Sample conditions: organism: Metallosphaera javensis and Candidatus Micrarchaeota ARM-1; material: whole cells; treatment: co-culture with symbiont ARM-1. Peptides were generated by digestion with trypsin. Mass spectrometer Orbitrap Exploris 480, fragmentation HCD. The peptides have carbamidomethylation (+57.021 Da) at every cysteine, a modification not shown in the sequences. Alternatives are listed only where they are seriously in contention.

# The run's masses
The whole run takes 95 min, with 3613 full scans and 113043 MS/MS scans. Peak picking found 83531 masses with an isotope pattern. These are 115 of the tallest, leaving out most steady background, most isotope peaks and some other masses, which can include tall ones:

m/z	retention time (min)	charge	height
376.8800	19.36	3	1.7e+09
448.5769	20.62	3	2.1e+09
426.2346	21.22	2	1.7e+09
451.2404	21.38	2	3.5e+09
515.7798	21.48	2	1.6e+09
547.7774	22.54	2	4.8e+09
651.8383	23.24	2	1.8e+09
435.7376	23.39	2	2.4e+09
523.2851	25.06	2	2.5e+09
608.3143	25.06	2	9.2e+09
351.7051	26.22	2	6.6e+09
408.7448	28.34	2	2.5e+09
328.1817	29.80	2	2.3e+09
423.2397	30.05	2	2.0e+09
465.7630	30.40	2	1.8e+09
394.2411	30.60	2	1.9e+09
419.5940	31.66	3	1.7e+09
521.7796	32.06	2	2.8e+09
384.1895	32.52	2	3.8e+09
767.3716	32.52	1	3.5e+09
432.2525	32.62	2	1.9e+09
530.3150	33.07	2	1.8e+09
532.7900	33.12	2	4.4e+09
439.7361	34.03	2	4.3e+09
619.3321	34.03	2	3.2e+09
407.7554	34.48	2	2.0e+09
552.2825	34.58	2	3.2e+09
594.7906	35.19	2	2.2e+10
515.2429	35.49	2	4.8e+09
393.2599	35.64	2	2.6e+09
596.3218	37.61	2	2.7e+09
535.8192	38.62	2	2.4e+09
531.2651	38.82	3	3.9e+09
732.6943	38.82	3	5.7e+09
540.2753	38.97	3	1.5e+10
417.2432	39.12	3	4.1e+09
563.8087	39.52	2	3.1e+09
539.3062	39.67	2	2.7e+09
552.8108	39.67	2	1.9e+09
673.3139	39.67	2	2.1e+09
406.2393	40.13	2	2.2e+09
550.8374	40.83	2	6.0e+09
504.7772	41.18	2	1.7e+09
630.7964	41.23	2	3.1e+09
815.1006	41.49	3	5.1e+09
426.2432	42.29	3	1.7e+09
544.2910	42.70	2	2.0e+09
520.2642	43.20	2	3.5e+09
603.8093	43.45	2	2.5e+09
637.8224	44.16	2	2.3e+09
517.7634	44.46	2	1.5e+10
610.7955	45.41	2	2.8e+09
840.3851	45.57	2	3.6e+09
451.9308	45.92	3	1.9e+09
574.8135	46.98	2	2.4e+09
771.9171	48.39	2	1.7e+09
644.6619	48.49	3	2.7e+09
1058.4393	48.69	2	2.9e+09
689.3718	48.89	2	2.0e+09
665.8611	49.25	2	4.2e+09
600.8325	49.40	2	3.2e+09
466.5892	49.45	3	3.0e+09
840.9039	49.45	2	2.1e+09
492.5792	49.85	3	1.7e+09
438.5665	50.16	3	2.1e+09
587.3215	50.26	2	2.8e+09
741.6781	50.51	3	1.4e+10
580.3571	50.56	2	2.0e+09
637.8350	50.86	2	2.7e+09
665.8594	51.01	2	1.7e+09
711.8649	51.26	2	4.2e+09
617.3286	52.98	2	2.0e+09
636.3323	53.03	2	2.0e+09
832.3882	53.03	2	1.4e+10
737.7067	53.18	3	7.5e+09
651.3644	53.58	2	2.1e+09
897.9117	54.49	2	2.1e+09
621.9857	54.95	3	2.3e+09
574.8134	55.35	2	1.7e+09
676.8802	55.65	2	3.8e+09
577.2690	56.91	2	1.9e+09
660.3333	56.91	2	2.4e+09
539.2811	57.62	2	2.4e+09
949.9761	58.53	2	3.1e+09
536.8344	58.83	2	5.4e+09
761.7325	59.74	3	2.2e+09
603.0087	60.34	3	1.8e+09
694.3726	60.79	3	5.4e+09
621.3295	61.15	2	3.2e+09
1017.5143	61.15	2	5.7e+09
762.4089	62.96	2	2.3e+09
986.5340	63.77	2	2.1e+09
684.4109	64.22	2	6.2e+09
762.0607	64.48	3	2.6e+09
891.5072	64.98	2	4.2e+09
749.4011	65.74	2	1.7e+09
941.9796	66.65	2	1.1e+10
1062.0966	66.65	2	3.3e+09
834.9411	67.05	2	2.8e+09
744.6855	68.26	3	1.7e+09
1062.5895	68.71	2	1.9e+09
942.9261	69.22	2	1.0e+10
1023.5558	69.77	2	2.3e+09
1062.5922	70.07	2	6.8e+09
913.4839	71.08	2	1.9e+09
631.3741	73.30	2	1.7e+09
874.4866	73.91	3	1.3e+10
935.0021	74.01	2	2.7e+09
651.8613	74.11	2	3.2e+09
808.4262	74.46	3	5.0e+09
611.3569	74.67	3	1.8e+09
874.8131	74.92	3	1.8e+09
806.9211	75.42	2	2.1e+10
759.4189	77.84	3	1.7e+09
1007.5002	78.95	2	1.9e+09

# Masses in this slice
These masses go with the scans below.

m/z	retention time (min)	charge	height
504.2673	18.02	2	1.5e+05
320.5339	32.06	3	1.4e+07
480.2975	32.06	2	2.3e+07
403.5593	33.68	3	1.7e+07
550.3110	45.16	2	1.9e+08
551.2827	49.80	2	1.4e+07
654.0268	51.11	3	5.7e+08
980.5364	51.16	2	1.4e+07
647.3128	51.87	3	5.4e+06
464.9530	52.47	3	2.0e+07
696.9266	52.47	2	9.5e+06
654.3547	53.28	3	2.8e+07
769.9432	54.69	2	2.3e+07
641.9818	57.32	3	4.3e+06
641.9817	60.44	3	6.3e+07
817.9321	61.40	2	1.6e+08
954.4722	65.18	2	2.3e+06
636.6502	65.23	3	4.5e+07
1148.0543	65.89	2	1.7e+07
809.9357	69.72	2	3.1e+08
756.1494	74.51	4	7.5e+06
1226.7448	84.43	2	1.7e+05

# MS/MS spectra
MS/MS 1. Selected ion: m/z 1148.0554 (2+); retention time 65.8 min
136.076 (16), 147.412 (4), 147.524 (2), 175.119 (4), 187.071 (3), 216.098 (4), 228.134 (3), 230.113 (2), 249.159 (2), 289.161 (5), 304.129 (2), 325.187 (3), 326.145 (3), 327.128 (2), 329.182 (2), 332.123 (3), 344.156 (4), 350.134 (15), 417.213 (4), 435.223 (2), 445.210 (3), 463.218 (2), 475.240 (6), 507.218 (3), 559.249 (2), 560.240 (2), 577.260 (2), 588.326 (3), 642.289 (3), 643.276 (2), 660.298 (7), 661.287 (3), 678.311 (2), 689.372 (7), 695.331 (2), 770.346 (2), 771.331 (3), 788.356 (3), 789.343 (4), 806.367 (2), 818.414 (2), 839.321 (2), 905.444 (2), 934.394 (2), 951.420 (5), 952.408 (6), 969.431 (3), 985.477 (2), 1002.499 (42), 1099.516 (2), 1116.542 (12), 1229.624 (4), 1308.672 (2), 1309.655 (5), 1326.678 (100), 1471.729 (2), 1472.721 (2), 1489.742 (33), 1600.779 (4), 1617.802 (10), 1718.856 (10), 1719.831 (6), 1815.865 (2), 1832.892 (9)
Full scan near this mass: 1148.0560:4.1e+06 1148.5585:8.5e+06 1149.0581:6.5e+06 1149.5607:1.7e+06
Leading candidate: not identified

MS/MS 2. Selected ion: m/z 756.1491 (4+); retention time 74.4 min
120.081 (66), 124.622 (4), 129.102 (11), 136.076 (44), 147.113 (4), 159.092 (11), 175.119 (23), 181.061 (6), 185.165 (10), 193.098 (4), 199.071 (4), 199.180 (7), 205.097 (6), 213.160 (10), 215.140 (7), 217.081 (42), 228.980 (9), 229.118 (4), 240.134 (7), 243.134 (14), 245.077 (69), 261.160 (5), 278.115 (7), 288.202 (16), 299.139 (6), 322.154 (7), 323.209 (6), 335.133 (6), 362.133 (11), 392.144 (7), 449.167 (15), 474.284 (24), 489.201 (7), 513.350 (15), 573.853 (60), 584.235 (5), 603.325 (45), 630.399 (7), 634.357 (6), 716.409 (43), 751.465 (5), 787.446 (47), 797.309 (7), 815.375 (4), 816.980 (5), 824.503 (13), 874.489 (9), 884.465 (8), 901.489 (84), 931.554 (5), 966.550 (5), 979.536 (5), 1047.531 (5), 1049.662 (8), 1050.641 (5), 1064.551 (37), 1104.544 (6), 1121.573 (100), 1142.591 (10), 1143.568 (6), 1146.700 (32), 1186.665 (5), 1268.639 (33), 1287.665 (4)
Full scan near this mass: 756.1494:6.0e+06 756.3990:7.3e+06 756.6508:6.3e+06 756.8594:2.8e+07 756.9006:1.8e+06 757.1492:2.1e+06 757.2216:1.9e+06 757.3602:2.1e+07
Leading candidate: WYNGPTLEEALDMLEIPPKPVDKPLR (probable, 90%)
Matched peaks: 136.076 imm(Y), 159.092 imm(W), 175.119 y1, 288.202 y2, 322.154 a2, 323.209 PPK internal, 335.133 YNG internal, 489.201 DMLE internal, 513.350 y4, 573.853 y10++, 630.399 y11++, 634.357 PPKPVD internal, 751.465 y13++, 815.375 b7-NH3, 816.980 y14++, 824.503 y7, 874.489 y15++, 966.550 y17++, 1049.662 y9, 1146.700 y10

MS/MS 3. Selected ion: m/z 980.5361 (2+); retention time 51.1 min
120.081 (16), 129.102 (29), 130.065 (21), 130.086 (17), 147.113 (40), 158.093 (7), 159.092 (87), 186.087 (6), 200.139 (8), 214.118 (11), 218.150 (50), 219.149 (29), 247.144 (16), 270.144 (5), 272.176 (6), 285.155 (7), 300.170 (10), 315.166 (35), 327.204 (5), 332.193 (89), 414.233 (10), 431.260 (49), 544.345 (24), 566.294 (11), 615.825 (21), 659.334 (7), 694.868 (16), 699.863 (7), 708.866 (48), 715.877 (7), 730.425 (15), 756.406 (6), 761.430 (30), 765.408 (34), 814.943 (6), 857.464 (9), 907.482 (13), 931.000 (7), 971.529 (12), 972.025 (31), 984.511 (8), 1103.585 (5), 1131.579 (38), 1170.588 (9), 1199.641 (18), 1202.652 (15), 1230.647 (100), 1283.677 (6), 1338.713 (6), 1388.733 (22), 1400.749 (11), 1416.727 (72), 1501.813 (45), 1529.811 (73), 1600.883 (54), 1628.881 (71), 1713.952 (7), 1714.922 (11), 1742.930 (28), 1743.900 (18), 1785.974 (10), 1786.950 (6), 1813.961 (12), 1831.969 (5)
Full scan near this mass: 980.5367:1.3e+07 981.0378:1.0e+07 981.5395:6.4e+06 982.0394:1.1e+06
Leading candidate: VFSGTIRPGSEVWLVNAK (confident, 99%)
Matched peaks: 120.081 imm(F), 129.102 y1-H2O, 130.086 y1-NH3, 147.113 y1, 158.093 NA-CO internal, 159.092 imm(W), 186.087 NA internal, 200.139 y2-H2O, 214.118 VN internal, 218.150 y2, 219.149 a2, 247.144 b2, 272.176 WL-CO internal, 285.155 VNA internal, 300.170 WL internal, 315.166 y3-NH3, 327.204 LVN internal, 332.193 y3, 414.233 y4-NH3, 431.260 y4, 544.345 y5, 566.294 b11++, 615.825 b12++, 699.863 b13-H2O++, 708.866 b13++, 730.425 y6, 756.406 b14-H2O++, 761.430 b7, 765.408 b14++, 814.943 b15++, 857.464 y16++, 907.482 b17++, 931.000 y17++, 971.529 parent-H2O++, 972.025 parent-NH3++, 1103.585 a11, 1131.579 b11, 1199.641 y11, 1202.652 a12, 1230.647 b12, 1338.713 y12-NH3, 1388.733 a13, 1416.727 b13, 1501.813 a14, 1529.811 b14, 1600.883 a15, 1628.881 b15, 1714.922 a16, 1742.930 b16, 1785.974 a17, 1813.961 b17

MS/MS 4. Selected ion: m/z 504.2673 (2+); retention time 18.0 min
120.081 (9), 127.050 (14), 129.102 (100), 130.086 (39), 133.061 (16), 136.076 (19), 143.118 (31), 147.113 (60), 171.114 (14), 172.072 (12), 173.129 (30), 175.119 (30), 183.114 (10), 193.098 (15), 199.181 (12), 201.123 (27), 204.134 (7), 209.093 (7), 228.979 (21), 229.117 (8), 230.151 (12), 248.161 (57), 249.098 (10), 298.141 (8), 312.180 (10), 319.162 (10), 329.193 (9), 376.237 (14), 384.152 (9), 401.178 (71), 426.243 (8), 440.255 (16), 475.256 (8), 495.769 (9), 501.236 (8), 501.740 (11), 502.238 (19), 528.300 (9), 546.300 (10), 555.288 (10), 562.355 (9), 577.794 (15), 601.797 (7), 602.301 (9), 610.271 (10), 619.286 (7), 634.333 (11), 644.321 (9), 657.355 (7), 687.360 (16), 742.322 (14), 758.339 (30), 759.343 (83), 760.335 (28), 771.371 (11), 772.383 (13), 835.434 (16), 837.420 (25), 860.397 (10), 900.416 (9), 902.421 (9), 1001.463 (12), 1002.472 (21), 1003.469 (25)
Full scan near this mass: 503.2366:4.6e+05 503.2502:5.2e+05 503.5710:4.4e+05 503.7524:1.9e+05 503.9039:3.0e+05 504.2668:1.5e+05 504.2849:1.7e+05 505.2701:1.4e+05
Leading candidate: AVSGFADGRK (likely, 65%)
Matched peaks: 120.081 imm(F), 129.102 y1-H2O, 130.086 y1-NH3, 143.118 a2, 147.113 y1, 171.114 b2, 230.151 a3, 475.256 y4, 546.300 y5, 837.420 y8

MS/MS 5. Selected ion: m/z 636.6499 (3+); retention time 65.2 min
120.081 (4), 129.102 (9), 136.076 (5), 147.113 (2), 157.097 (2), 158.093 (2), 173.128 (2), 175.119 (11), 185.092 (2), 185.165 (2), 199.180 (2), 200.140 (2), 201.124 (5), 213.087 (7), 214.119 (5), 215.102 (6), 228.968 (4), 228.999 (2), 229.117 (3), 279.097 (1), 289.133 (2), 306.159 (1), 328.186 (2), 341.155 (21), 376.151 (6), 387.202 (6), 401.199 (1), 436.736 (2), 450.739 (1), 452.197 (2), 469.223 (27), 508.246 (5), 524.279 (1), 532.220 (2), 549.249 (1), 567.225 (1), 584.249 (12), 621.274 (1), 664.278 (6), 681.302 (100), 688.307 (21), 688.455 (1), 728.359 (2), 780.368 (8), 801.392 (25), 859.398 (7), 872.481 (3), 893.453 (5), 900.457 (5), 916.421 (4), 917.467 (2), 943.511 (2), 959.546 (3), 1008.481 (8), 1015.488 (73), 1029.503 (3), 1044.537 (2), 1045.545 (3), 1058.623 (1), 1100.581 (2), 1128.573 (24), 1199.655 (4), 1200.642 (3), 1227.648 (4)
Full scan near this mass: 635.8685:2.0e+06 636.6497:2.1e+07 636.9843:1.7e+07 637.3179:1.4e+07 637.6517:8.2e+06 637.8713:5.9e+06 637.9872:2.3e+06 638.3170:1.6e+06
Leading candidate: GVMREDIVDLVPDYMR (confident, 99%)
Matched peaks: 129.102 a2, 136.076 imm(Y), 157.097 b2, 158.093 y1-NH3, 175.119 y1, 185.092 PD-CO internal, 201.124 DI-CO internal, 213.087 PD internal, 215.102 VD internal, 229.117 DI internal, 279.097 DY internal, 289.133 y2-NH3, 306.159 y2, 328.186 DIV internal, 341.155 y5++, 376.151 PDY internal, 401.199 b7++, 450.739 b8++, 452.197 y3-NH3, 469.223 y3, 508.246 b9++, 532.220 MRED internal, 567.225 y4-NH3, 584.249 y4, 664.278 y5-NH3, 681.302 y5, 688.307 b6, 780.368 y6, 801.392 b7, 893.453 y7, 900.457 b8, 1008.481 y8, 1015.488 b9, 1100.581 a10, 1128.573 b10, 1227.648 b11

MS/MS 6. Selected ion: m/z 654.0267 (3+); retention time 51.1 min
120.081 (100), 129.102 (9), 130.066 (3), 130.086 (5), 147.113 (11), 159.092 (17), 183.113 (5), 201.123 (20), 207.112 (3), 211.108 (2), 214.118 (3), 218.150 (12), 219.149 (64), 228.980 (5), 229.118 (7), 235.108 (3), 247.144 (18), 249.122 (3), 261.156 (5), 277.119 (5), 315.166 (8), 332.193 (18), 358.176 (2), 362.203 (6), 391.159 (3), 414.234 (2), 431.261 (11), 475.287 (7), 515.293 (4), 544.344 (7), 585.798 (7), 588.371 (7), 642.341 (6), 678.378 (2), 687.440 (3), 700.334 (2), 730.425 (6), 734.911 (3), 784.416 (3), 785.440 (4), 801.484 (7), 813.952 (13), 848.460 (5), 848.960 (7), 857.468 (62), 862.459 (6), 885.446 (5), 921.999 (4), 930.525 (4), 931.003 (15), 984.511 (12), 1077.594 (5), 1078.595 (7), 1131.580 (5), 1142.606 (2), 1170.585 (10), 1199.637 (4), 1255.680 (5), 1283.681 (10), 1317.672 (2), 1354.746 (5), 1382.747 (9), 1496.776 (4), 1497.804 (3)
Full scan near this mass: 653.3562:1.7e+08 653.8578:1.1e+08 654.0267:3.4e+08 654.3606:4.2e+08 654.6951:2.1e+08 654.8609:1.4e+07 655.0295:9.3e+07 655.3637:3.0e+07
Same neutral mass as scan 3, at another charge and at about the same time. Shared peaks include scan 3's y2, y3, y4, y5, y6, y11, y16++ and y17++.
Leading candidate: VFSGTIRPGSEVWLVNAK (confident, 99%)
Matched peaks: 120.081 imm(F), 129.102 y1-H2O, 130.086 y1-NH3, 147.113 y1, 159.092 imm(W), 201.123 y2-NH3, 207.112 FS-CO internal, 211.108 EV-H2O internal, 214.118 VN internal, 218.150 y2, 219.149 a2, 229.118 EV internal, 235.108 FS internal, 247.144 b2, 315.166 y3-NH3, 332.193 y3, 414.234 y4-NH3, 431.261 y4, 544.344 y5, 678.378 y12++, 730.425 y6, 734.911 y13++, 785.440 y14++, 813.952 y15++, 848.460 y16-H2O++, 848.960 y16-NH3++, 857.468 y16++, 921.999 y17-H2O++, 931.003 y17++, 1131.580 b11, 1199.637 y11

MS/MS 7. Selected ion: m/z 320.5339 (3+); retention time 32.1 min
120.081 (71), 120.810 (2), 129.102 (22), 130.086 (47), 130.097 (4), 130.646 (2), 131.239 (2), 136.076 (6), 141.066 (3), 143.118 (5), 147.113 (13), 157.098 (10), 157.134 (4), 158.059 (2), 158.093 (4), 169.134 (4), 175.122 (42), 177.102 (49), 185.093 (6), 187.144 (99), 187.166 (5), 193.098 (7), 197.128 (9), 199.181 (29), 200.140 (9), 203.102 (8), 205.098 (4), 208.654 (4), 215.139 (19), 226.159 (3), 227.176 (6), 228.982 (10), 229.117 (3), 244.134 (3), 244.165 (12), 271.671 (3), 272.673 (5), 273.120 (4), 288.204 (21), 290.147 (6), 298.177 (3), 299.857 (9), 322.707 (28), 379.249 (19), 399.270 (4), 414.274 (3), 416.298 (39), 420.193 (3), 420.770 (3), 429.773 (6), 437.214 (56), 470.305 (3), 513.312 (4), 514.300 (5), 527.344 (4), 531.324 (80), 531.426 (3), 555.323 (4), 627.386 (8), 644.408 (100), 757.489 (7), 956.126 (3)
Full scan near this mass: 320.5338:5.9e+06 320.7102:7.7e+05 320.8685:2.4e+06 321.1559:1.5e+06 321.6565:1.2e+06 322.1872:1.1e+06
Leading candidate: TTLLDKIR (confident, 99%)
Matched peaks: 158.093 y1-NH3, 175.122 y1, 185.093 b2-H2O, 187.144 TL-CO internal, 197.128 TL-H2O internal, 199.181 LL-CO internal, 200.140 y3-NH3++, 203.102 b2, 208.654 y3++, 215.139 TL internal, 227.176 LL internal, 229.117 LD internal, 288.204 y2, 298.177 b3-H2O, 322.707 y5++, 379.249 y6++, 399.270 y3-NH3, 416.298 y3, 420.770 y7-H2O++, 429.773 y7++, 513.312 y4-H2O, 514.300 y4-NH3, 531.324 y4, 627.386 y5-NH3, 644.408 y5, 757.489 y6

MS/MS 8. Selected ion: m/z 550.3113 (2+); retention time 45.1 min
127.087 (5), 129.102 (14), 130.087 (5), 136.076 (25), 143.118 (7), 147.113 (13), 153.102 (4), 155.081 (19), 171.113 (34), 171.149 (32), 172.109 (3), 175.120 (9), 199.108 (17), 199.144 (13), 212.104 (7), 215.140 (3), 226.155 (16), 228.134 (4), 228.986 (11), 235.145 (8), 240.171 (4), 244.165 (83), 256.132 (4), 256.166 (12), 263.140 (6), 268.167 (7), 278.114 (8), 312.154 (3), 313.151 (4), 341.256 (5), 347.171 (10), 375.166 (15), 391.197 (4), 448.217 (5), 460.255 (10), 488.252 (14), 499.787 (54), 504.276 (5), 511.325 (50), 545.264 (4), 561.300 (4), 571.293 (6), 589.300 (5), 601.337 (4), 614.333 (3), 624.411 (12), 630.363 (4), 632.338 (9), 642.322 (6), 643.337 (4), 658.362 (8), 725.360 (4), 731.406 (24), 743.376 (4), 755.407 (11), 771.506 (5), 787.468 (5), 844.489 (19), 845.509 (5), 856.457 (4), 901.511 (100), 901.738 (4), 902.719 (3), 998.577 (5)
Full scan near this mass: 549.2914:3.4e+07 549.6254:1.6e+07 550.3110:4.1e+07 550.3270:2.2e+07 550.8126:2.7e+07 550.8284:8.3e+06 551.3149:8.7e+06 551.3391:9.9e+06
Leading candidate: TPGGYLPGLPK (confident, 99%)
Matched peaks: 127.087 PG-CO internal, 129.102 y1-H2O, 130.087 y1-NH3, 136.076 imm(Y), 147.113 y1, 155.081 PG internal, 171.113 a2, 199.108 b2, 212.104 PGG internal, 226.155 y2-H2O, 228.134 a3, 244.165 y2, 256.132 b3, 256.166 y5++, 268.167 LPG internal, 278.114 GGY internal, 313.151 b4, 375.166 PGGY internal, 391.197 GGYL internal, 488.252 PGGYL internal, 499.787 y10++, 511.325 y5, 561.300 a6, 571.293 b6-H2O, 589.300 b6, 624.411 y6, 725.360 b8-H2O, 743.376 b8, 787.468 y7, 844.489 y8, 856.457 b9, 901.511 y9, 998.577 y10

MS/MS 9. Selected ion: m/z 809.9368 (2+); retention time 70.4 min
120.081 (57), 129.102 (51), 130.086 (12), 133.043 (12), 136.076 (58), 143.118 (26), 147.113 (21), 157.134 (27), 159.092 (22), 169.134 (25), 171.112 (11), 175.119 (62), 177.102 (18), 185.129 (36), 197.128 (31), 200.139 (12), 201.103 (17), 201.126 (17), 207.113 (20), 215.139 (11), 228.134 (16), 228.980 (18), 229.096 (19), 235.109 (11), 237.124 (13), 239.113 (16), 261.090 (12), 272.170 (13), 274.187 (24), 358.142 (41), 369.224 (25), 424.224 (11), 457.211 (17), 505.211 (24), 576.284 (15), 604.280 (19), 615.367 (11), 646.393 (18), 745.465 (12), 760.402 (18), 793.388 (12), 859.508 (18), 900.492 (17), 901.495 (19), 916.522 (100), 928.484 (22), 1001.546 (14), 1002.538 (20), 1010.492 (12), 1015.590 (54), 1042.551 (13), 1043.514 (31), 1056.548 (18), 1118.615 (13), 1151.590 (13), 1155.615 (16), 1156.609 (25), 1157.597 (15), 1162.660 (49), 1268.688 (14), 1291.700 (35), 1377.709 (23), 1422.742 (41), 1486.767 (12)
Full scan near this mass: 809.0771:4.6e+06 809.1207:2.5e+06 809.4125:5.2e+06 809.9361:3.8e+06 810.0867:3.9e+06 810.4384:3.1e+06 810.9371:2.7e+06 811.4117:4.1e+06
Leading candidate: VPMEFVGNVTAVLSR (confident, 99%)
Matched peaks: 120.081 imm(F), 169.134 a2, 175.119 y1, 197.128 b2, 358.142 PME internal, 457.211 b4, 505.211 PMEF internal, 576.284 a5, 604.280 b5, 646.393 y6, 760.402 y14++, 859.508 y8, 916.522 y9, 1015.590 y10, 1162.660 y11, 1291.700 y12, 1422.742 y13

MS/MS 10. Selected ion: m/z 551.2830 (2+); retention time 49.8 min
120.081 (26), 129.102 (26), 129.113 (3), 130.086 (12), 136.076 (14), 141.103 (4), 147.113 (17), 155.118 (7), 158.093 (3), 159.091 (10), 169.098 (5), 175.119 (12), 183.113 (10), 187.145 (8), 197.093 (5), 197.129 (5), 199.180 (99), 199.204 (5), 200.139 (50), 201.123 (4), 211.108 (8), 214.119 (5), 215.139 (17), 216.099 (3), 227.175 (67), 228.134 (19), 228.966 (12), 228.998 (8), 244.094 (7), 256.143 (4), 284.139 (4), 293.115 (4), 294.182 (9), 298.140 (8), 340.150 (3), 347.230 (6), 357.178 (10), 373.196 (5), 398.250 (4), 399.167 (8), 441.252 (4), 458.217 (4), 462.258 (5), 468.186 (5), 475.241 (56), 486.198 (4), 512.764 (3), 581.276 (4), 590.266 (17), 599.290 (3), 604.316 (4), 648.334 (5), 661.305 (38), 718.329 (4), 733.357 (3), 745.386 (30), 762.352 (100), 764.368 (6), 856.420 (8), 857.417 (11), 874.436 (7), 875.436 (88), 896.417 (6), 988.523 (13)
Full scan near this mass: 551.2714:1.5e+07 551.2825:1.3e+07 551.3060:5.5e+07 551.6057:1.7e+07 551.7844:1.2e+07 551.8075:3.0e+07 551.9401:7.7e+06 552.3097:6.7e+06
Leading candidate: NLEPWDSLK (confident, 99%)
Matched peaks: 129.102 y1-H2O, 130.086 y1-NH3, 147.113 y1, 159.091 imm(W), 200.139 a2, 211.108 b2-NH3, 228.134 b2, 340.150 b3-NH3, 347.230 y3, 357.178 b3, 373.196 y6++, 399.167 PWD internal, 462.258 y4, 486.198 PWDS internal, 648.334 y5, 745.386 y6, 856.420 y7-H2O, 857.417 y7-NH3, 874.436 y7
Looks chimeric with: VNELGDKYEYFFK, charge 3, m/z 551.27; its peaks: 214.119 b2, 294.182 y2, 441.252 y3, 604.316 y4, 733.357 y5, 896.417 y6

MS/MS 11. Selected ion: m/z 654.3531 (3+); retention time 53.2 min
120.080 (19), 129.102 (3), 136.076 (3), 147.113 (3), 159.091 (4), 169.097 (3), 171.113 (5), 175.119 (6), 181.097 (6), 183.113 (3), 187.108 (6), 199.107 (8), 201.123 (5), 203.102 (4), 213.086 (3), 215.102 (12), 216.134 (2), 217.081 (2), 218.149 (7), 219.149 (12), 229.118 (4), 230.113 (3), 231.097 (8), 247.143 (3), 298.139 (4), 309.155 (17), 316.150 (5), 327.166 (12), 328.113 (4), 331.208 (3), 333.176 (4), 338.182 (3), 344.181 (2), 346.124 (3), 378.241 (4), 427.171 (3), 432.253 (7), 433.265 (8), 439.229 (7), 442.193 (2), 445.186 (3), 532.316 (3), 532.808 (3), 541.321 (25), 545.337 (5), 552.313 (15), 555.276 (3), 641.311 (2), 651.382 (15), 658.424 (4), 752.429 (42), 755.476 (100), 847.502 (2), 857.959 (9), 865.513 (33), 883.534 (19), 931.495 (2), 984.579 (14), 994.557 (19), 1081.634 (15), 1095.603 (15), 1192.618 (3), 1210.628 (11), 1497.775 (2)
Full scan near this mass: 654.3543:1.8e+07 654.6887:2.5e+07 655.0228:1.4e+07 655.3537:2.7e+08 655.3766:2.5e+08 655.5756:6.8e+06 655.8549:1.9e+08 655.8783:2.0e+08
Compared with scan 6, the neutral mass is about 0.98 Da heavier. The peaks in common include scan 6's b2, y1 and y2. Shifted by that mass, divided by the ion's charge: scan 6's y3 to 333.176, y16++ to 857.959, y17++ to 931.495.
Leading candidate: VFSGTIRPGSEVWLVN[Deamidated]AK (probable, 90%)
Matched peaks: 120.080 imm(F), 129.102 y1-H2O, 147.113 y1, 159.091 imm(W), 201.123 y2-NH3, 218.149 y2, 219.149 a2, 247.143 b2, 316.150 y3-NH3, 333.176 y3, 857.959 y16++, 931.495 y17++

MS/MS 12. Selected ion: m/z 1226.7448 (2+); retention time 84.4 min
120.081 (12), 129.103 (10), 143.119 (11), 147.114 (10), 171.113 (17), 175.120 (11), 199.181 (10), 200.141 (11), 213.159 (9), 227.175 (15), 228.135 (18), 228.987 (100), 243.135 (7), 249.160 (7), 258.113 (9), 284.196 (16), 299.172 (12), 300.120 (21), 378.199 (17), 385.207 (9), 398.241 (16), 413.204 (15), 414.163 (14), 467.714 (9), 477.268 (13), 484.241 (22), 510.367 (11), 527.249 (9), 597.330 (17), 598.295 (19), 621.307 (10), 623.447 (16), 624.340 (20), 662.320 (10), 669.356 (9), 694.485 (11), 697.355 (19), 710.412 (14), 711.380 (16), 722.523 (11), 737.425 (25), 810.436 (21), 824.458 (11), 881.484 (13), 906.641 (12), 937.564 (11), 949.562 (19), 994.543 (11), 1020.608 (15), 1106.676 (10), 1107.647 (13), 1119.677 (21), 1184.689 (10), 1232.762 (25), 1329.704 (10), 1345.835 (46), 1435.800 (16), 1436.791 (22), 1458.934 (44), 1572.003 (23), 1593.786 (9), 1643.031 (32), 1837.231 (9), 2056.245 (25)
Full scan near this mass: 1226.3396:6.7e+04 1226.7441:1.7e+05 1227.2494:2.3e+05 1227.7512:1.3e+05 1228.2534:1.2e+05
Leading candidate: VAINPSDIAIIIIVALVLFVGSSK (confident, 99%)
Matched peaks: 120.081 imm(F), 129.103 y1-H2O, 143.119 a2, 147.114 y1, 171.113 b2, 199.181 II-CO internal, 200.141 IN-CO internal, 213.159 IV internal, 227.175 II internal, 228.135 IN internal, 284.196 b3, 299.172 AIN internal, 300.120 PSD internal, 378.199 y4, 398.241 b4, 413.204 PSDI internal, 414.163 NPSD internal, 477.268 y5, 484.241 PSDIA internal, 624.340 y6, 669.356 a7, 697.355 b7, 737.425 y7, 810.436 b8, 881.484 b9, 949.562 y9, 994.543 b10, 1020.608 y10, 1107.647 b11, 1119.677 y11, 1232.762 y12, 1345.835 y13, 1458.934 y14, 1572.003 y15, 1643.031 y16

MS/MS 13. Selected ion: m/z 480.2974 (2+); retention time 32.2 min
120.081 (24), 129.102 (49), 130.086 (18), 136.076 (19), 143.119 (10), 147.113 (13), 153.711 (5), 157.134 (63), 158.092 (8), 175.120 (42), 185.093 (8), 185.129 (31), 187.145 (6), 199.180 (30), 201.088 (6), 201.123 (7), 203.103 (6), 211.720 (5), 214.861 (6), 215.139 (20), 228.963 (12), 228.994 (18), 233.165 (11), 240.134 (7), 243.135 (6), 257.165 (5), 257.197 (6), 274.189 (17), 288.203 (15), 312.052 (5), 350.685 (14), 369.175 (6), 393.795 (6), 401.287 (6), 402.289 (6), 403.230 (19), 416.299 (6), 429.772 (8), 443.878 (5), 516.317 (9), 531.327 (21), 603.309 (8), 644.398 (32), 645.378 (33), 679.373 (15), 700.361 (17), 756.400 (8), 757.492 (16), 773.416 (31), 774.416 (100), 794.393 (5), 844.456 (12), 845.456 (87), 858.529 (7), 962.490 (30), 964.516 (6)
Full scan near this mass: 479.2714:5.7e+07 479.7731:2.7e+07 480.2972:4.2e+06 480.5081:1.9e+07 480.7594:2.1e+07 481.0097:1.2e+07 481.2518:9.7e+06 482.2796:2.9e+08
The same neutral mass as scan 7, at another charge and at about the same time. The peaks in common include that scan's b2, y1, y2, y3, y4, y5, y6 and y7++.
Leading candidate: TTLLDKIR (confident, 99%)
Matched peaks: 158.092 y1-NH3, 175.120 y1, 185.093 b2-H2O, 203.103 b2, 257.165 y4-H2O++, 288.203 y2, 416.299 y3, 429.772 y7++, 531.327 y4, 644.398 y5, 757.492 y6, 858.529 y7

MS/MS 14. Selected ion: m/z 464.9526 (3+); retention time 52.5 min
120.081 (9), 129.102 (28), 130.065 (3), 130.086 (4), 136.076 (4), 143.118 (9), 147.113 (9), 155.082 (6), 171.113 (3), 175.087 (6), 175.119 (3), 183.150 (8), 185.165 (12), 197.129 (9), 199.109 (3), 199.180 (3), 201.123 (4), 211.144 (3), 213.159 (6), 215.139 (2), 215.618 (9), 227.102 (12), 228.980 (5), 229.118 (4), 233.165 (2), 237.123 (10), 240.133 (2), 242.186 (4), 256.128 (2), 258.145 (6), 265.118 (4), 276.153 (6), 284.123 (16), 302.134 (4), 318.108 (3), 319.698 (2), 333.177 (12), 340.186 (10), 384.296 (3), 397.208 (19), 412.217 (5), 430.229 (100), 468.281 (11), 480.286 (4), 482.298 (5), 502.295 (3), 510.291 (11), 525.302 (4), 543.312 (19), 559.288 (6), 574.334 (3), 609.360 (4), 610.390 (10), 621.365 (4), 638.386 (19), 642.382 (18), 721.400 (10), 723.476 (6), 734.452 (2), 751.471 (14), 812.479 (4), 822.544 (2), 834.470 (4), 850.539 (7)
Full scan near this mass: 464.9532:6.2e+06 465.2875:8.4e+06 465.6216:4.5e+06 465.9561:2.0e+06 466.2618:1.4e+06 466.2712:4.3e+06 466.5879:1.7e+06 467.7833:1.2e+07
Leading candidate: KIPELGIVIPGEK (confident, 99%)
Matched peaks: 129.102 y1-H2O, 130.086 y1-NH3, 143.118 LG-CO internal, 147.113 y1, 155.082 PG internal, 171.113 LG internal, 183.150 IP-CO internal, 185.165 IV-CO internal, 199.109 PE-CO internal, 211.144 IP internal, 213.159 IV internal, 215.618 y4++, 227.102 PE internal, 242.186 b2, 258.145 y2-H2O, 276.153 y2, 284.123 PGE internal, 319.698 b6++, 333.177 y3, 340.186 IPE internal, 397.208 PELG internal, 412.217 y4-H2O, 430.229 y4, 468.281 b4, 510.291 PELGI internal, 525.302 y5-H2O, 543.312 y5, 609.360 PELGIV internal, 610.390 a6, 621.365 b6-NH3, 638.386 b6, 642.382 y6, 723.476 a7, 751.471 b7, 822.544 a8, 850.539 b8

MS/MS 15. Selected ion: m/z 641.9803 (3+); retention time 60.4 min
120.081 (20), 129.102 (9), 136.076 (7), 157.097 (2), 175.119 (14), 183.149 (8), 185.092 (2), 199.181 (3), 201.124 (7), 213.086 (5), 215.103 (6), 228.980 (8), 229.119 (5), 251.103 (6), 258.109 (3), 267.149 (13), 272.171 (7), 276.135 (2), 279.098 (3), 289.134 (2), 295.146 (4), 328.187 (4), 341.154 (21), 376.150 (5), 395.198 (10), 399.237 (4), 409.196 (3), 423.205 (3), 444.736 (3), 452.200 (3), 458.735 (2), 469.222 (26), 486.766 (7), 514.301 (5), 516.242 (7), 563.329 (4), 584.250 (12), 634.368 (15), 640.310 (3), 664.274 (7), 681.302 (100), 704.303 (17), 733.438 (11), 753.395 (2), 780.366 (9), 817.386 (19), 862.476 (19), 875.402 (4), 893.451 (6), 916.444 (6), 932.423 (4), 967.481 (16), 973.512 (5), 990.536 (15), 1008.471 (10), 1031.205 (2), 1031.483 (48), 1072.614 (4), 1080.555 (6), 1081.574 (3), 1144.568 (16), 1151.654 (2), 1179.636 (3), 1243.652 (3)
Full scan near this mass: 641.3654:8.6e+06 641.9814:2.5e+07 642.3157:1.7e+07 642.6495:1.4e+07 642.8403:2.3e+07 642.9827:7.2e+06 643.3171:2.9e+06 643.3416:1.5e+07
Against scan 5, this peptide measures about 15.99 Da heavier. Shared peaks include scan 5's y1, y3, y4, y5, y5++, y6, y7 and y8. Shifted by that mass, divided by the ion's charge: that scan's b6 to 704.303, b7 to 817.386, b7++ to 409.196, b8 to 916.444, b8++ to 458.735.
Leading candidate: GVM[Oxidation]REDIVDLVPDYMR (confident, 99%)
Matched peaks: 129.102 a2, 136.076 imm(Y), 157.097 b2, 175.119 y1, 185.092 PD-CO internal, 201.124 DI-CO internal, 213.086 PD internal, 215.103 VD internal, 229.119 DI internal, 251.103 DY-CO internal, 276.135 a3, 279.098 DY internal, 289.134 y2-NH3, 295.146 b5++, 328.187 DIV internal, 341.154 y5++, 376.150 PDY internal, 409.196 b7++, 452.200 y3-NH3, 458.735 b8++, 469.222 y3, 516.242 b9++, 584.250 y4, 664.274 y5-NH3, 681.302 y5, 704.303 b6, 780.366 y6, 817.386 b7, 875.402 b15++, 893.451 y7, 916.444 b8, 967.481 b9-CH4SO, 1008.471 y8, 1031.483 b9, 1144.568 b10, 1179.636 b11-CH4SO, 1243.652 b11

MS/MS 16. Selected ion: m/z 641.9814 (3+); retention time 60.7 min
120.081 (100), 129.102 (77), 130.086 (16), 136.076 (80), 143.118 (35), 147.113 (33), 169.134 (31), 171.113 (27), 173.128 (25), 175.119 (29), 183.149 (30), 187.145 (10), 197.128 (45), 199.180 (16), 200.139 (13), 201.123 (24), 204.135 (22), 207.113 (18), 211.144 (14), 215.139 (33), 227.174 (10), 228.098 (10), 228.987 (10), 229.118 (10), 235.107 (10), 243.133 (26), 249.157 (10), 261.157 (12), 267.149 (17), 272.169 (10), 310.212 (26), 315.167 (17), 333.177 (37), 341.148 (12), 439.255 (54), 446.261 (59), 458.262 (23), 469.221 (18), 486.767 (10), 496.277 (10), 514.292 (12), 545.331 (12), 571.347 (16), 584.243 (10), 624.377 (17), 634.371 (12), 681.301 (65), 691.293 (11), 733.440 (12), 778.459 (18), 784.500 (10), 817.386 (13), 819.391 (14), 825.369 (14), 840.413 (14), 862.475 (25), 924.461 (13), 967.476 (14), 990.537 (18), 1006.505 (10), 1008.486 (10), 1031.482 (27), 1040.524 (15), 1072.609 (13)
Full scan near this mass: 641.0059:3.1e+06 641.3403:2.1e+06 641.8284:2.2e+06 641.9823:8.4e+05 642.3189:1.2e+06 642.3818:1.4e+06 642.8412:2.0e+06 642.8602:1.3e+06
The same precursor as scan 15 and at about the same time. Recurring here: scan 15's b7, b9, y1, y3, y5 and y8.
Leading candidate: GVM[Oxidation]REDIVDLVPDYMR (probable, 90%)
Matched peaks: 129.102 a2, 136.076 imm(Y), 175.119 y1, 310.212 LVP internal, 469.221 y3, 681.301 y5, 817.386 b7, 1008.486 y8, 1031.482 b9

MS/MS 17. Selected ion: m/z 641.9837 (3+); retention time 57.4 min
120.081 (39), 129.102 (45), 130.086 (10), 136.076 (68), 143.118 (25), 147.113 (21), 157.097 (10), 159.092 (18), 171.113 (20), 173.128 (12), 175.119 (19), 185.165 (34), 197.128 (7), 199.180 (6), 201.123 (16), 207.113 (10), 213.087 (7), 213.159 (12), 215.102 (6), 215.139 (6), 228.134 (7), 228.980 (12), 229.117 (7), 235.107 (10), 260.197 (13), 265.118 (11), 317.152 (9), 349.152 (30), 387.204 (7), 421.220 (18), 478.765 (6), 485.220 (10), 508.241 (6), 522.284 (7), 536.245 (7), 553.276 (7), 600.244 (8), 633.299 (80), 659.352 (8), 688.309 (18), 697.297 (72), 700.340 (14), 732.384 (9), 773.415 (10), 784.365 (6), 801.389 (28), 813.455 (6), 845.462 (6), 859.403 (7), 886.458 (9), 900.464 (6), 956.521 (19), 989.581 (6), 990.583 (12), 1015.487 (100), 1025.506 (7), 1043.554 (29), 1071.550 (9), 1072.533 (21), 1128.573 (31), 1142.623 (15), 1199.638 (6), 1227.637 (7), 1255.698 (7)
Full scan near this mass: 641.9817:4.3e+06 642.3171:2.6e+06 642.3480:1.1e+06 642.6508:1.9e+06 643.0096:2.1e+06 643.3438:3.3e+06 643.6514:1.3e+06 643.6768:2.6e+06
Relative to scan 5, this peptide measures about 16.00 Da heavier. Recurring here: that scan's b6, b7, b8, b9, b9++, b10, b11 and y1. Moved by the same mass, divided by the ion's charge: that scan's y3 to 485.220, y4 to 600.244, y5 to 697.297, y5++ to 349.152.
Leading candidate: GVMREDIVDLVPDYM[Oxidation]R (confident, 99%)
Matched peaks: 129.102 a2, 136.076 imm(Y), 157.097 b2, 175.119 y1, 185.165 IV-CO internal, 197.128 VP internal, 201.123 DI-CO internal, 213.087 PD internal, 213.159 IV internal, 215.102 VD internal, 229.117 DI internal, 317.152 y5-CH4SO++, 349.152 y5++, 421.220 y3-CH4SO, 485.220 y3, 508.241 b9++, 536.245 y4-CH4SO, 553.276 y9-H2O++, 600.244 y4, 633.299 y5-CH4SO, 688.309 b6, 697.297 y5, 784.365 b7-NH3, 801.389 b7, 900.464 b8, 1015.487 b9, 1128.573 b10, 1199.638 a11, 1227.637 b11

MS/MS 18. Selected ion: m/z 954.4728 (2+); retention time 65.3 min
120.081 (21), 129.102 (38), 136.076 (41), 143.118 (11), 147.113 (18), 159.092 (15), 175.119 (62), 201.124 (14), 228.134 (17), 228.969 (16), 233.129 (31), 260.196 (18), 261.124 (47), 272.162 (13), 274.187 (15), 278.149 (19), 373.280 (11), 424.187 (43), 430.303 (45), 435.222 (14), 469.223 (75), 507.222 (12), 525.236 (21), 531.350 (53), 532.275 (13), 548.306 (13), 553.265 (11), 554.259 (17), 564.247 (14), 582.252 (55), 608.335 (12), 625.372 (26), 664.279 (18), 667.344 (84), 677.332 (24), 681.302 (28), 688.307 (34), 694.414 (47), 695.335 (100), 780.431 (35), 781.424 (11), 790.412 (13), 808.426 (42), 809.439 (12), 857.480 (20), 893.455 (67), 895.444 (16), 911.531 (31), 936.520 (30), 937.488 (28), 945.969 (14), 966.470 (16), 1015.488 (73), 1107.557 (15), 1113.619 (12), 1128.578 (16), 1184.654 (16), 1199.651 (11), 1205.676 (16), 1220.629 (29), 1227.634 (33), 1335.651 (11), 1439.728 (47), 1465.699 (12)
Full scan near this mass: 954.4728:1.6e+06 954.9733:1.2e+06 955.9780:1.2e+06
Same neutral mass as scan 5, in a different charge state and at about the same time. Recurring here: scan 5's b6, b9, b10, b11, y1, y3, y5 and y7.
Leading candidate: GVMREDIVDLVPDYMR (confident, 99%)
Matched peaks: 129.102 a2, 136.076 imm(Y), 175.119 y1, 469.223 y3, 664.279 y5-NH3, 681.302 y5, 688.307 b6, 893.455 y7, 945.969 parent-NH3++, 1015.488 b9, 1107.557 y9, 1128.578 b10, 1199.651 a11, 1220.629 y10, 1227.634 b11, 1335.651 y11, 1439.728 b13

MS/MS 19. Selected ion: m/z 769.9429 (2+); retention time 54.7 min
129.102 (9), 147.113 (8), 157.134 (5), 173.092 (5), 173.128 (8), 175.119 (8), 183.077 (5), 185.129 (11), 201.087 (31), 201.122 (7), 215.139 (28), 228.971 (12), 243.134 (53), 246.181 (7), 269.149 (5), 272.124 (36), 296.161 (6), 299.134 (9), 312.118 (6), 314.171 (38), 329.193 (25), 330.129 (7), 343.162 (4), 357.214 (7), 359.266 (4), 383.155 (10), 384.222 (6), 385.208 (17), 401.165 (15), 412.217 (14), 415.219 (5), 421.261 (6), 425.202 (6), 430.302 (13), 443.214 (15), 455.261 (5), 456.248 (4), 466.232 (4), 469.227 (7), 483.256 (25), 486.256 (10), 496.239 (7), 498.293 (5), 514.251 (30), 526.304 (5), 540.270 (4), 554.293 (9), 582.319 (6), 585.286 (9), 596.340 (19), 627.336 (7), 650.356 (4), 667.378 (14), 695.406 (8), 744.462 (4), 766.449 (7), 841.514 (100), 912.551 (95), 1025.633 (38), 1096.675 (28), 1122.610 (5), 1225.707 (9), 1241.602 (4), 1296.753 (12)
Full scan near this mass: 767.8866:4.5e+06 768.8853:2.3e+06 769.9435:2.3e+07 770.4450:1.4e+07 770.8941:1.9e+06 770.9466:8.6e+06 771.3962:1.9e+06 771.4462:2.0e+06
Leading candidate: no confident match

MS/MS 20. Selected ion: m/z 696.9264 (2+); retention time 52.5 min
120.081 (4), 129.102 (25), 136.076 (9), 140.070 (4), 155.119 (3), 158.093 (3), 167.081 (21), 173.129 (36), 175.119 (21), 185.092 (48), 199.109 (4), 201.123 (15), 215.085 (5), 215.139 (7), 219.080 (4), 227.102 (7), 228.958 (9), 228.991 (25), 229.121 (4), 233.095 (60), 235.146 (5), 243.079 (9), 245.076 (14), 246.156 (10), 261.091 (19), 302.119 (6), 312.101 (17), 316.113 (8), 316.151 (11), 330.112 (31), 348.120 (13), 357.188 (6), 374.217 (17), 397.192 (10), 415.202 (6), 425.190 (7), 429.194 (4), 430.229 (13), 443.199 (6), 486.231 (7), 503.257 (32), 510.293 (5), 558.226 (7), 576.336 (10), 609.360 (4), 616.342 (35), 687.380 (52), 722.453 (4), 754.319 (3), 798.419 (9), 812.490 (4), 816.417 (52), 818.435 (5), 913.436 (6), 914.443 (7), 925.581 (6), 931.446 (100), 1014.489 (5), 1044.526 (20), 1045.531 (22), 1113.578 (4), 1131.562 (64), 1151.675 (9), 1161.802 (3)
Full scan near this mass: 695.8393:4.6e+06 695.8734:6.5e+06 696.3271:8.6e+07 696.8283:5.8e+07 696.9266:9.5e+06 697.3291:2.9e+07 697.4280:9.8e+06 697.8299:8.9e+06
Leading candidate: KIPELGIVIPGEK (probable, 90%)
Matched peaks: 129.102 y1-H2O, 316.151 y3-NH3, 430.229 y4, 576.336 y11++, 812.490 y8, 925.581 y9, 1151.675 y11

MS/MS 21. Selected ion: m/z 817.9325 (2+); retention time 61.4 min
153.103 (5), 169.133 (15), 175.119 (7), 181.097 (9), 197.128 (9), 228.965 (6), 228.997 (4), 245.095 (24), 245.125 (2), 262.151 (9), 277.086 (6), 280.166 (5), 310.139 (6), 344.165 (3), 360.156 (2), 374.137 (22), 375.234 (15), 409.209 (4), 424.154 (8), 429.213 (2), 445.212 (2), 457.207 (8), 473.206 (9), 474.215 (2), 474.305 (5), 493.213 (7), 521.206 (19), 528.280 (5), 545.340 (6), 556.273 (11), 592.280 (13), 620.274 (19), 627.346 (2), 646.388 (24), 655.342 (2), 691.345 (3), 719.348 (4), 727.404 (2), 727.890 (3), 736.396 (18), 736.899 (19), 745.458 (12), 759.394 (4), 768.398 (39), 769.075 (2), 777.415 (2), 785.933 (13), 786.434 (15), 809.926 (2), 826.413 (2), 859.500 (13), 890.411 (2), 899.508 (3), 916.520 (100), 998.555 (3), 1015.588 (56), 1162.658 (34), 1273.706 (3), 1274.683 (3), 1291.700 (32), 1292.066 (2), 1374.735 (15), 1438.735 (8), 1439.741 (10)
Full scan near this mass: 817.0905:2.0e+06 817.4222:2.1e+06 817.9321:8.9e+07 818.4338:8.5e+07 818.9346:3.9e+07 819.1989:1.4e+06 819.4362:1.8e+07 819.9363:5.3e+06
Against scan 9, the neutral mass is about 15.99 Da heavier. The peaks in common include scan 9's b2, y1, y6, y8, y9, y10, y11 and y12. Moved by the same mass, divided by the ion's charge: scan 9's b4 to 473.206, b5 to 620.274, y13 to 1438.735, y14++ to 768.398.
Leading candidate: VPM[Oxidation]EFVGNVTAVLSR (confident, 99%)
Matched peaks: 169.133 a2, 175.119 y1, 197.128 b2, 245.095 PM[Oxidation] internal, 245.125 y2-NH3, 262.151 y2, 277.086 M[Oxidation]E internal, 280.166 b3-CH4SO, 344.165 b3, 374.137 PM[Oxidation]E internal, 375.234 y3, 409.209 b4-CH4SO, 424.154 M[Oxidation]EF internal, 445.212 a4, 473.206 b4, 474.305 y4, 521.206 PM[Oxidation]EF internal, 545.340 y5, 556.273 b5-CH4SO, 592.280 a5, 620.274 b5, 646.388 y6, 655.342 b6-CH4SO, 691.345 a6, 719.348 b6, 736.396 y14-CH4SO++, 736.899 y14-CH4SO++ iso1, 745.458 y7, 759.394 y14-H2O++, 768.398 y14++, 785.933 parent-CH4SO++, 786.434 parent-CH4SO++ iso1, 826.413 b8-CH4SO, 859.500 y8, 890.411 b8, 916.520 y9, 998.555 y10-NH3, 1015.588 y10, 1162.658 y11, 1274.683 y12-NH3, 1291.700 y12, 1374.735 y13-CH4SO, 1438.735 y13, 1439.741 y13 iso1

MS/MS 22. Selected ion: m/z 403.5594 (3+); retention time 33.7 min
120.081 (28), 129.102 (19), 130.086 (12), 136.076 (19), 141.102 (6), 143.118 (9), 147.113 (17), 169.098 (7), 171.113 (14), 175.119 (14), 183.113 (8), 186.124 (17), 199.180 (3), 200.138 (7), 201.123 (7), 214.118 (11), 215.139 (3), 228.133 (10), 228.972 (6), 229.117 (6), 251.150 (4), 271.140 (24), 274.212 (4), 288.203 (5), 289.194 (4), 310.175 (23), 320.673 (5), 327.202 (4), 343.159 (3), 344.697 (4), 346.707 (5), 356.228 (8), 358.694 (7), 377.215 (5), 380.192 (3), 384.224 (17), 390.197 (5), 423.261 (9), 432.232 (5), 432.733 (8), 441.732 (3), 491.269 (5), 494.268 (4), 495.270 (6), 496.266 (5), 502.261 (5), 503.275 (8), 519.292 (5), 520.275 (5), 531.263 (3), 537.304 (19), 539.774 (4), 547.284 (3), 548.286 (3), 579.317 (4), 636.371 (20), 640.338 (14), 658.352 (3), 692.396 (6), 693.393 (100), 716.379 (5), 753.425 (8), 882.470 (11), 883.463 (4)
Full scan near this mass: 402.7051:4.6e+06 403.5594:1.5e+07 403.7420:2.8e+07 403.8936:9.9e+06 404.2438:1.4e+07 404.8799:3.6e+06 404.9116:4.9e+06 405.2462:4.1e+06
Leading candidate: LNVEIHLNT[Formyl]K (probable, 90%)
Matched peaks: 129.102 y1-H2O, 130.086 y1-NH3, 147.113 y1, 200.138 a2, 228.133 b2, 310.175 b3-NH3, 320.673 y5++, 327.202 b3, 343.159 NVE internal, 377.215 y6++, 380.192 EIH internal, 390.197 y3, 432.733 y7-H2O++, 441.732 y7++, 491.269 y8++, 503.275 y4, 539.774 y9-NH3++, 548.286 y9++, 640.338 y5, 753.425 y6, 882.470 y7

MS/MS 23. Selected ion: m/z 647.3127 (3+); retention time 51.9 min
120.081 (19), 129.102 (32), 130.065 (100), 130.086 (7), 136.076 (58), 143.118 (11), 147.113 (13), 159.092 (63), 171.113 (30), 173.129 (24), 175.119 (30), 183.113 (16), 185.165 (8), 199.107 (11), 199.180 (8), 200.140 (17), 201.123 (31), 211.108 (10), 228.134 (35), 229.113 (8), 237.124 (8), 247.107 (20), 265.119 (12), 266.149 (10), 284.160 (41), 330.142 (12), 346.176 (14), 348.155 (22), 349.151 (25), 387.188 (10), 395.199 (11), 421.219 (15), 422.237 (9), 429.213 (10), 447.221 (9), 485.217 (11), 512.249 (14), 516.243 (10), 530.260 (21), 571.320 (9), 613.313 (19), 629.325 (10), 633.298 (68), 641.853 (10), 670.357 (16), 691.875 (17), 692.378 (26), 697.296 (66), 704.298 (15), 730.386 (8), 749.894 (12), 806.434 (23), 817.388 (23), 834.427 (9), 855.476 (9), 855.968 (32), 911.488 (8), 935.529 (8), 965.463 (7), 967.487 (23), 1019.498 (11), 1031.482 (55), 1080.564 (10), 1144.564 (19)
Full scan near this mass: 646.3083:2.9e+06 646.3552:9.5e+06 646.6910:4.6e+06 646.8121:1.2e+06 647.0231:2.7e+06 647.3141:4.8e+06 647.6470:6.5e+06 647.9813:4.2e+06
Compared with scan 17, this peptide measures about 15.99 Da heavier. The peaks in common include scan 17's y1, y3, y5 and y5++. Moved by the same mass, divided by the ion's charge: that scan's b6 to 704.298, b7 to 817.388, b9 to 1031.482, b9++ to 516.243, b10 to 1144.564.
Leading candidate: GVM[Oxidation]REDIVDLVPDYM[Oxidation]R (probable, 90%)
Matched peaks: 129.102 a2, 136.076 imm(Y), 175.119 y1, 349.151 y5++, 421.219 y3-CH4SO, 485.217 y3, 516.243 b9++, 613.313 b11-H2O++, 633.298 y5-CH4SO, 697.296 y5, 704.298 b6, 817.388 b7, 967.487 b9-CH4SO, 1031.482 b9, 1080.564 b10-CH4SO, 1144.564 b10

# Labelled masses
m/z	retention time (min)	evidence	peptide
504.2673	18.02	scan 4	AVSGFADGRK (uncertain)
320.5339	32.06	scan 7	TTLLDKIR
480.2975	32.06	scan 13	TTLLDKIR
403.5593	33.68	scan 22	LNVEIHLNT[Formyl]K
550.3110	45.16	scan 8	TPGGYLPGLPK
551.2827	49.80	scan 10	NLEPWDSLK
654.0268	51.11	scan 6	VFSGTIRPGSEVWLVNAK
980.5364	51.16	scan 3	VFSGTIRPGSEVWLVNAK
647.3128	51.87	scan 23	GVM[Oxidation]REDIVDLVPDYM[Oxidation]R
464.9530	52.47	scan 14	KIPELGIVIPGEK
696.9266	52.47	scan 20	KIPELGIVIPGEK
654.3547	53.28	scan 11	VFSGTIRPGSEVWLVN[Deamidated]AK
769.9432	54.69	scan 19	unassigned
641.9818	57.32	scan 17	GVMREDIVDLVPDYM[Oxidation]R
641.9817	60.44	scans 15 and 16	GVM[Oxidation]REDIVDLVPDYMR
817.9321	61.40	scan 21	VPM[Oxidation]EFVGNVTAVLSR
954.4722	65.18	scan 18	GVMREDIVDLVPDYMR
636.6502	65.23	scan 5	GVMREDIVDLVPDYMR
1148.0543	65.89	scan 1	unassigned
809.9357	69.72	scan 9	VPMEFVGNVTAVLSR
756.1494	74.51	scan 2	WYNGPTLEEALDMLEIPPKPVDKPLR
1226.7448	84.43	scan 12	VAINPSDIAIIIIVALVLFVGSSK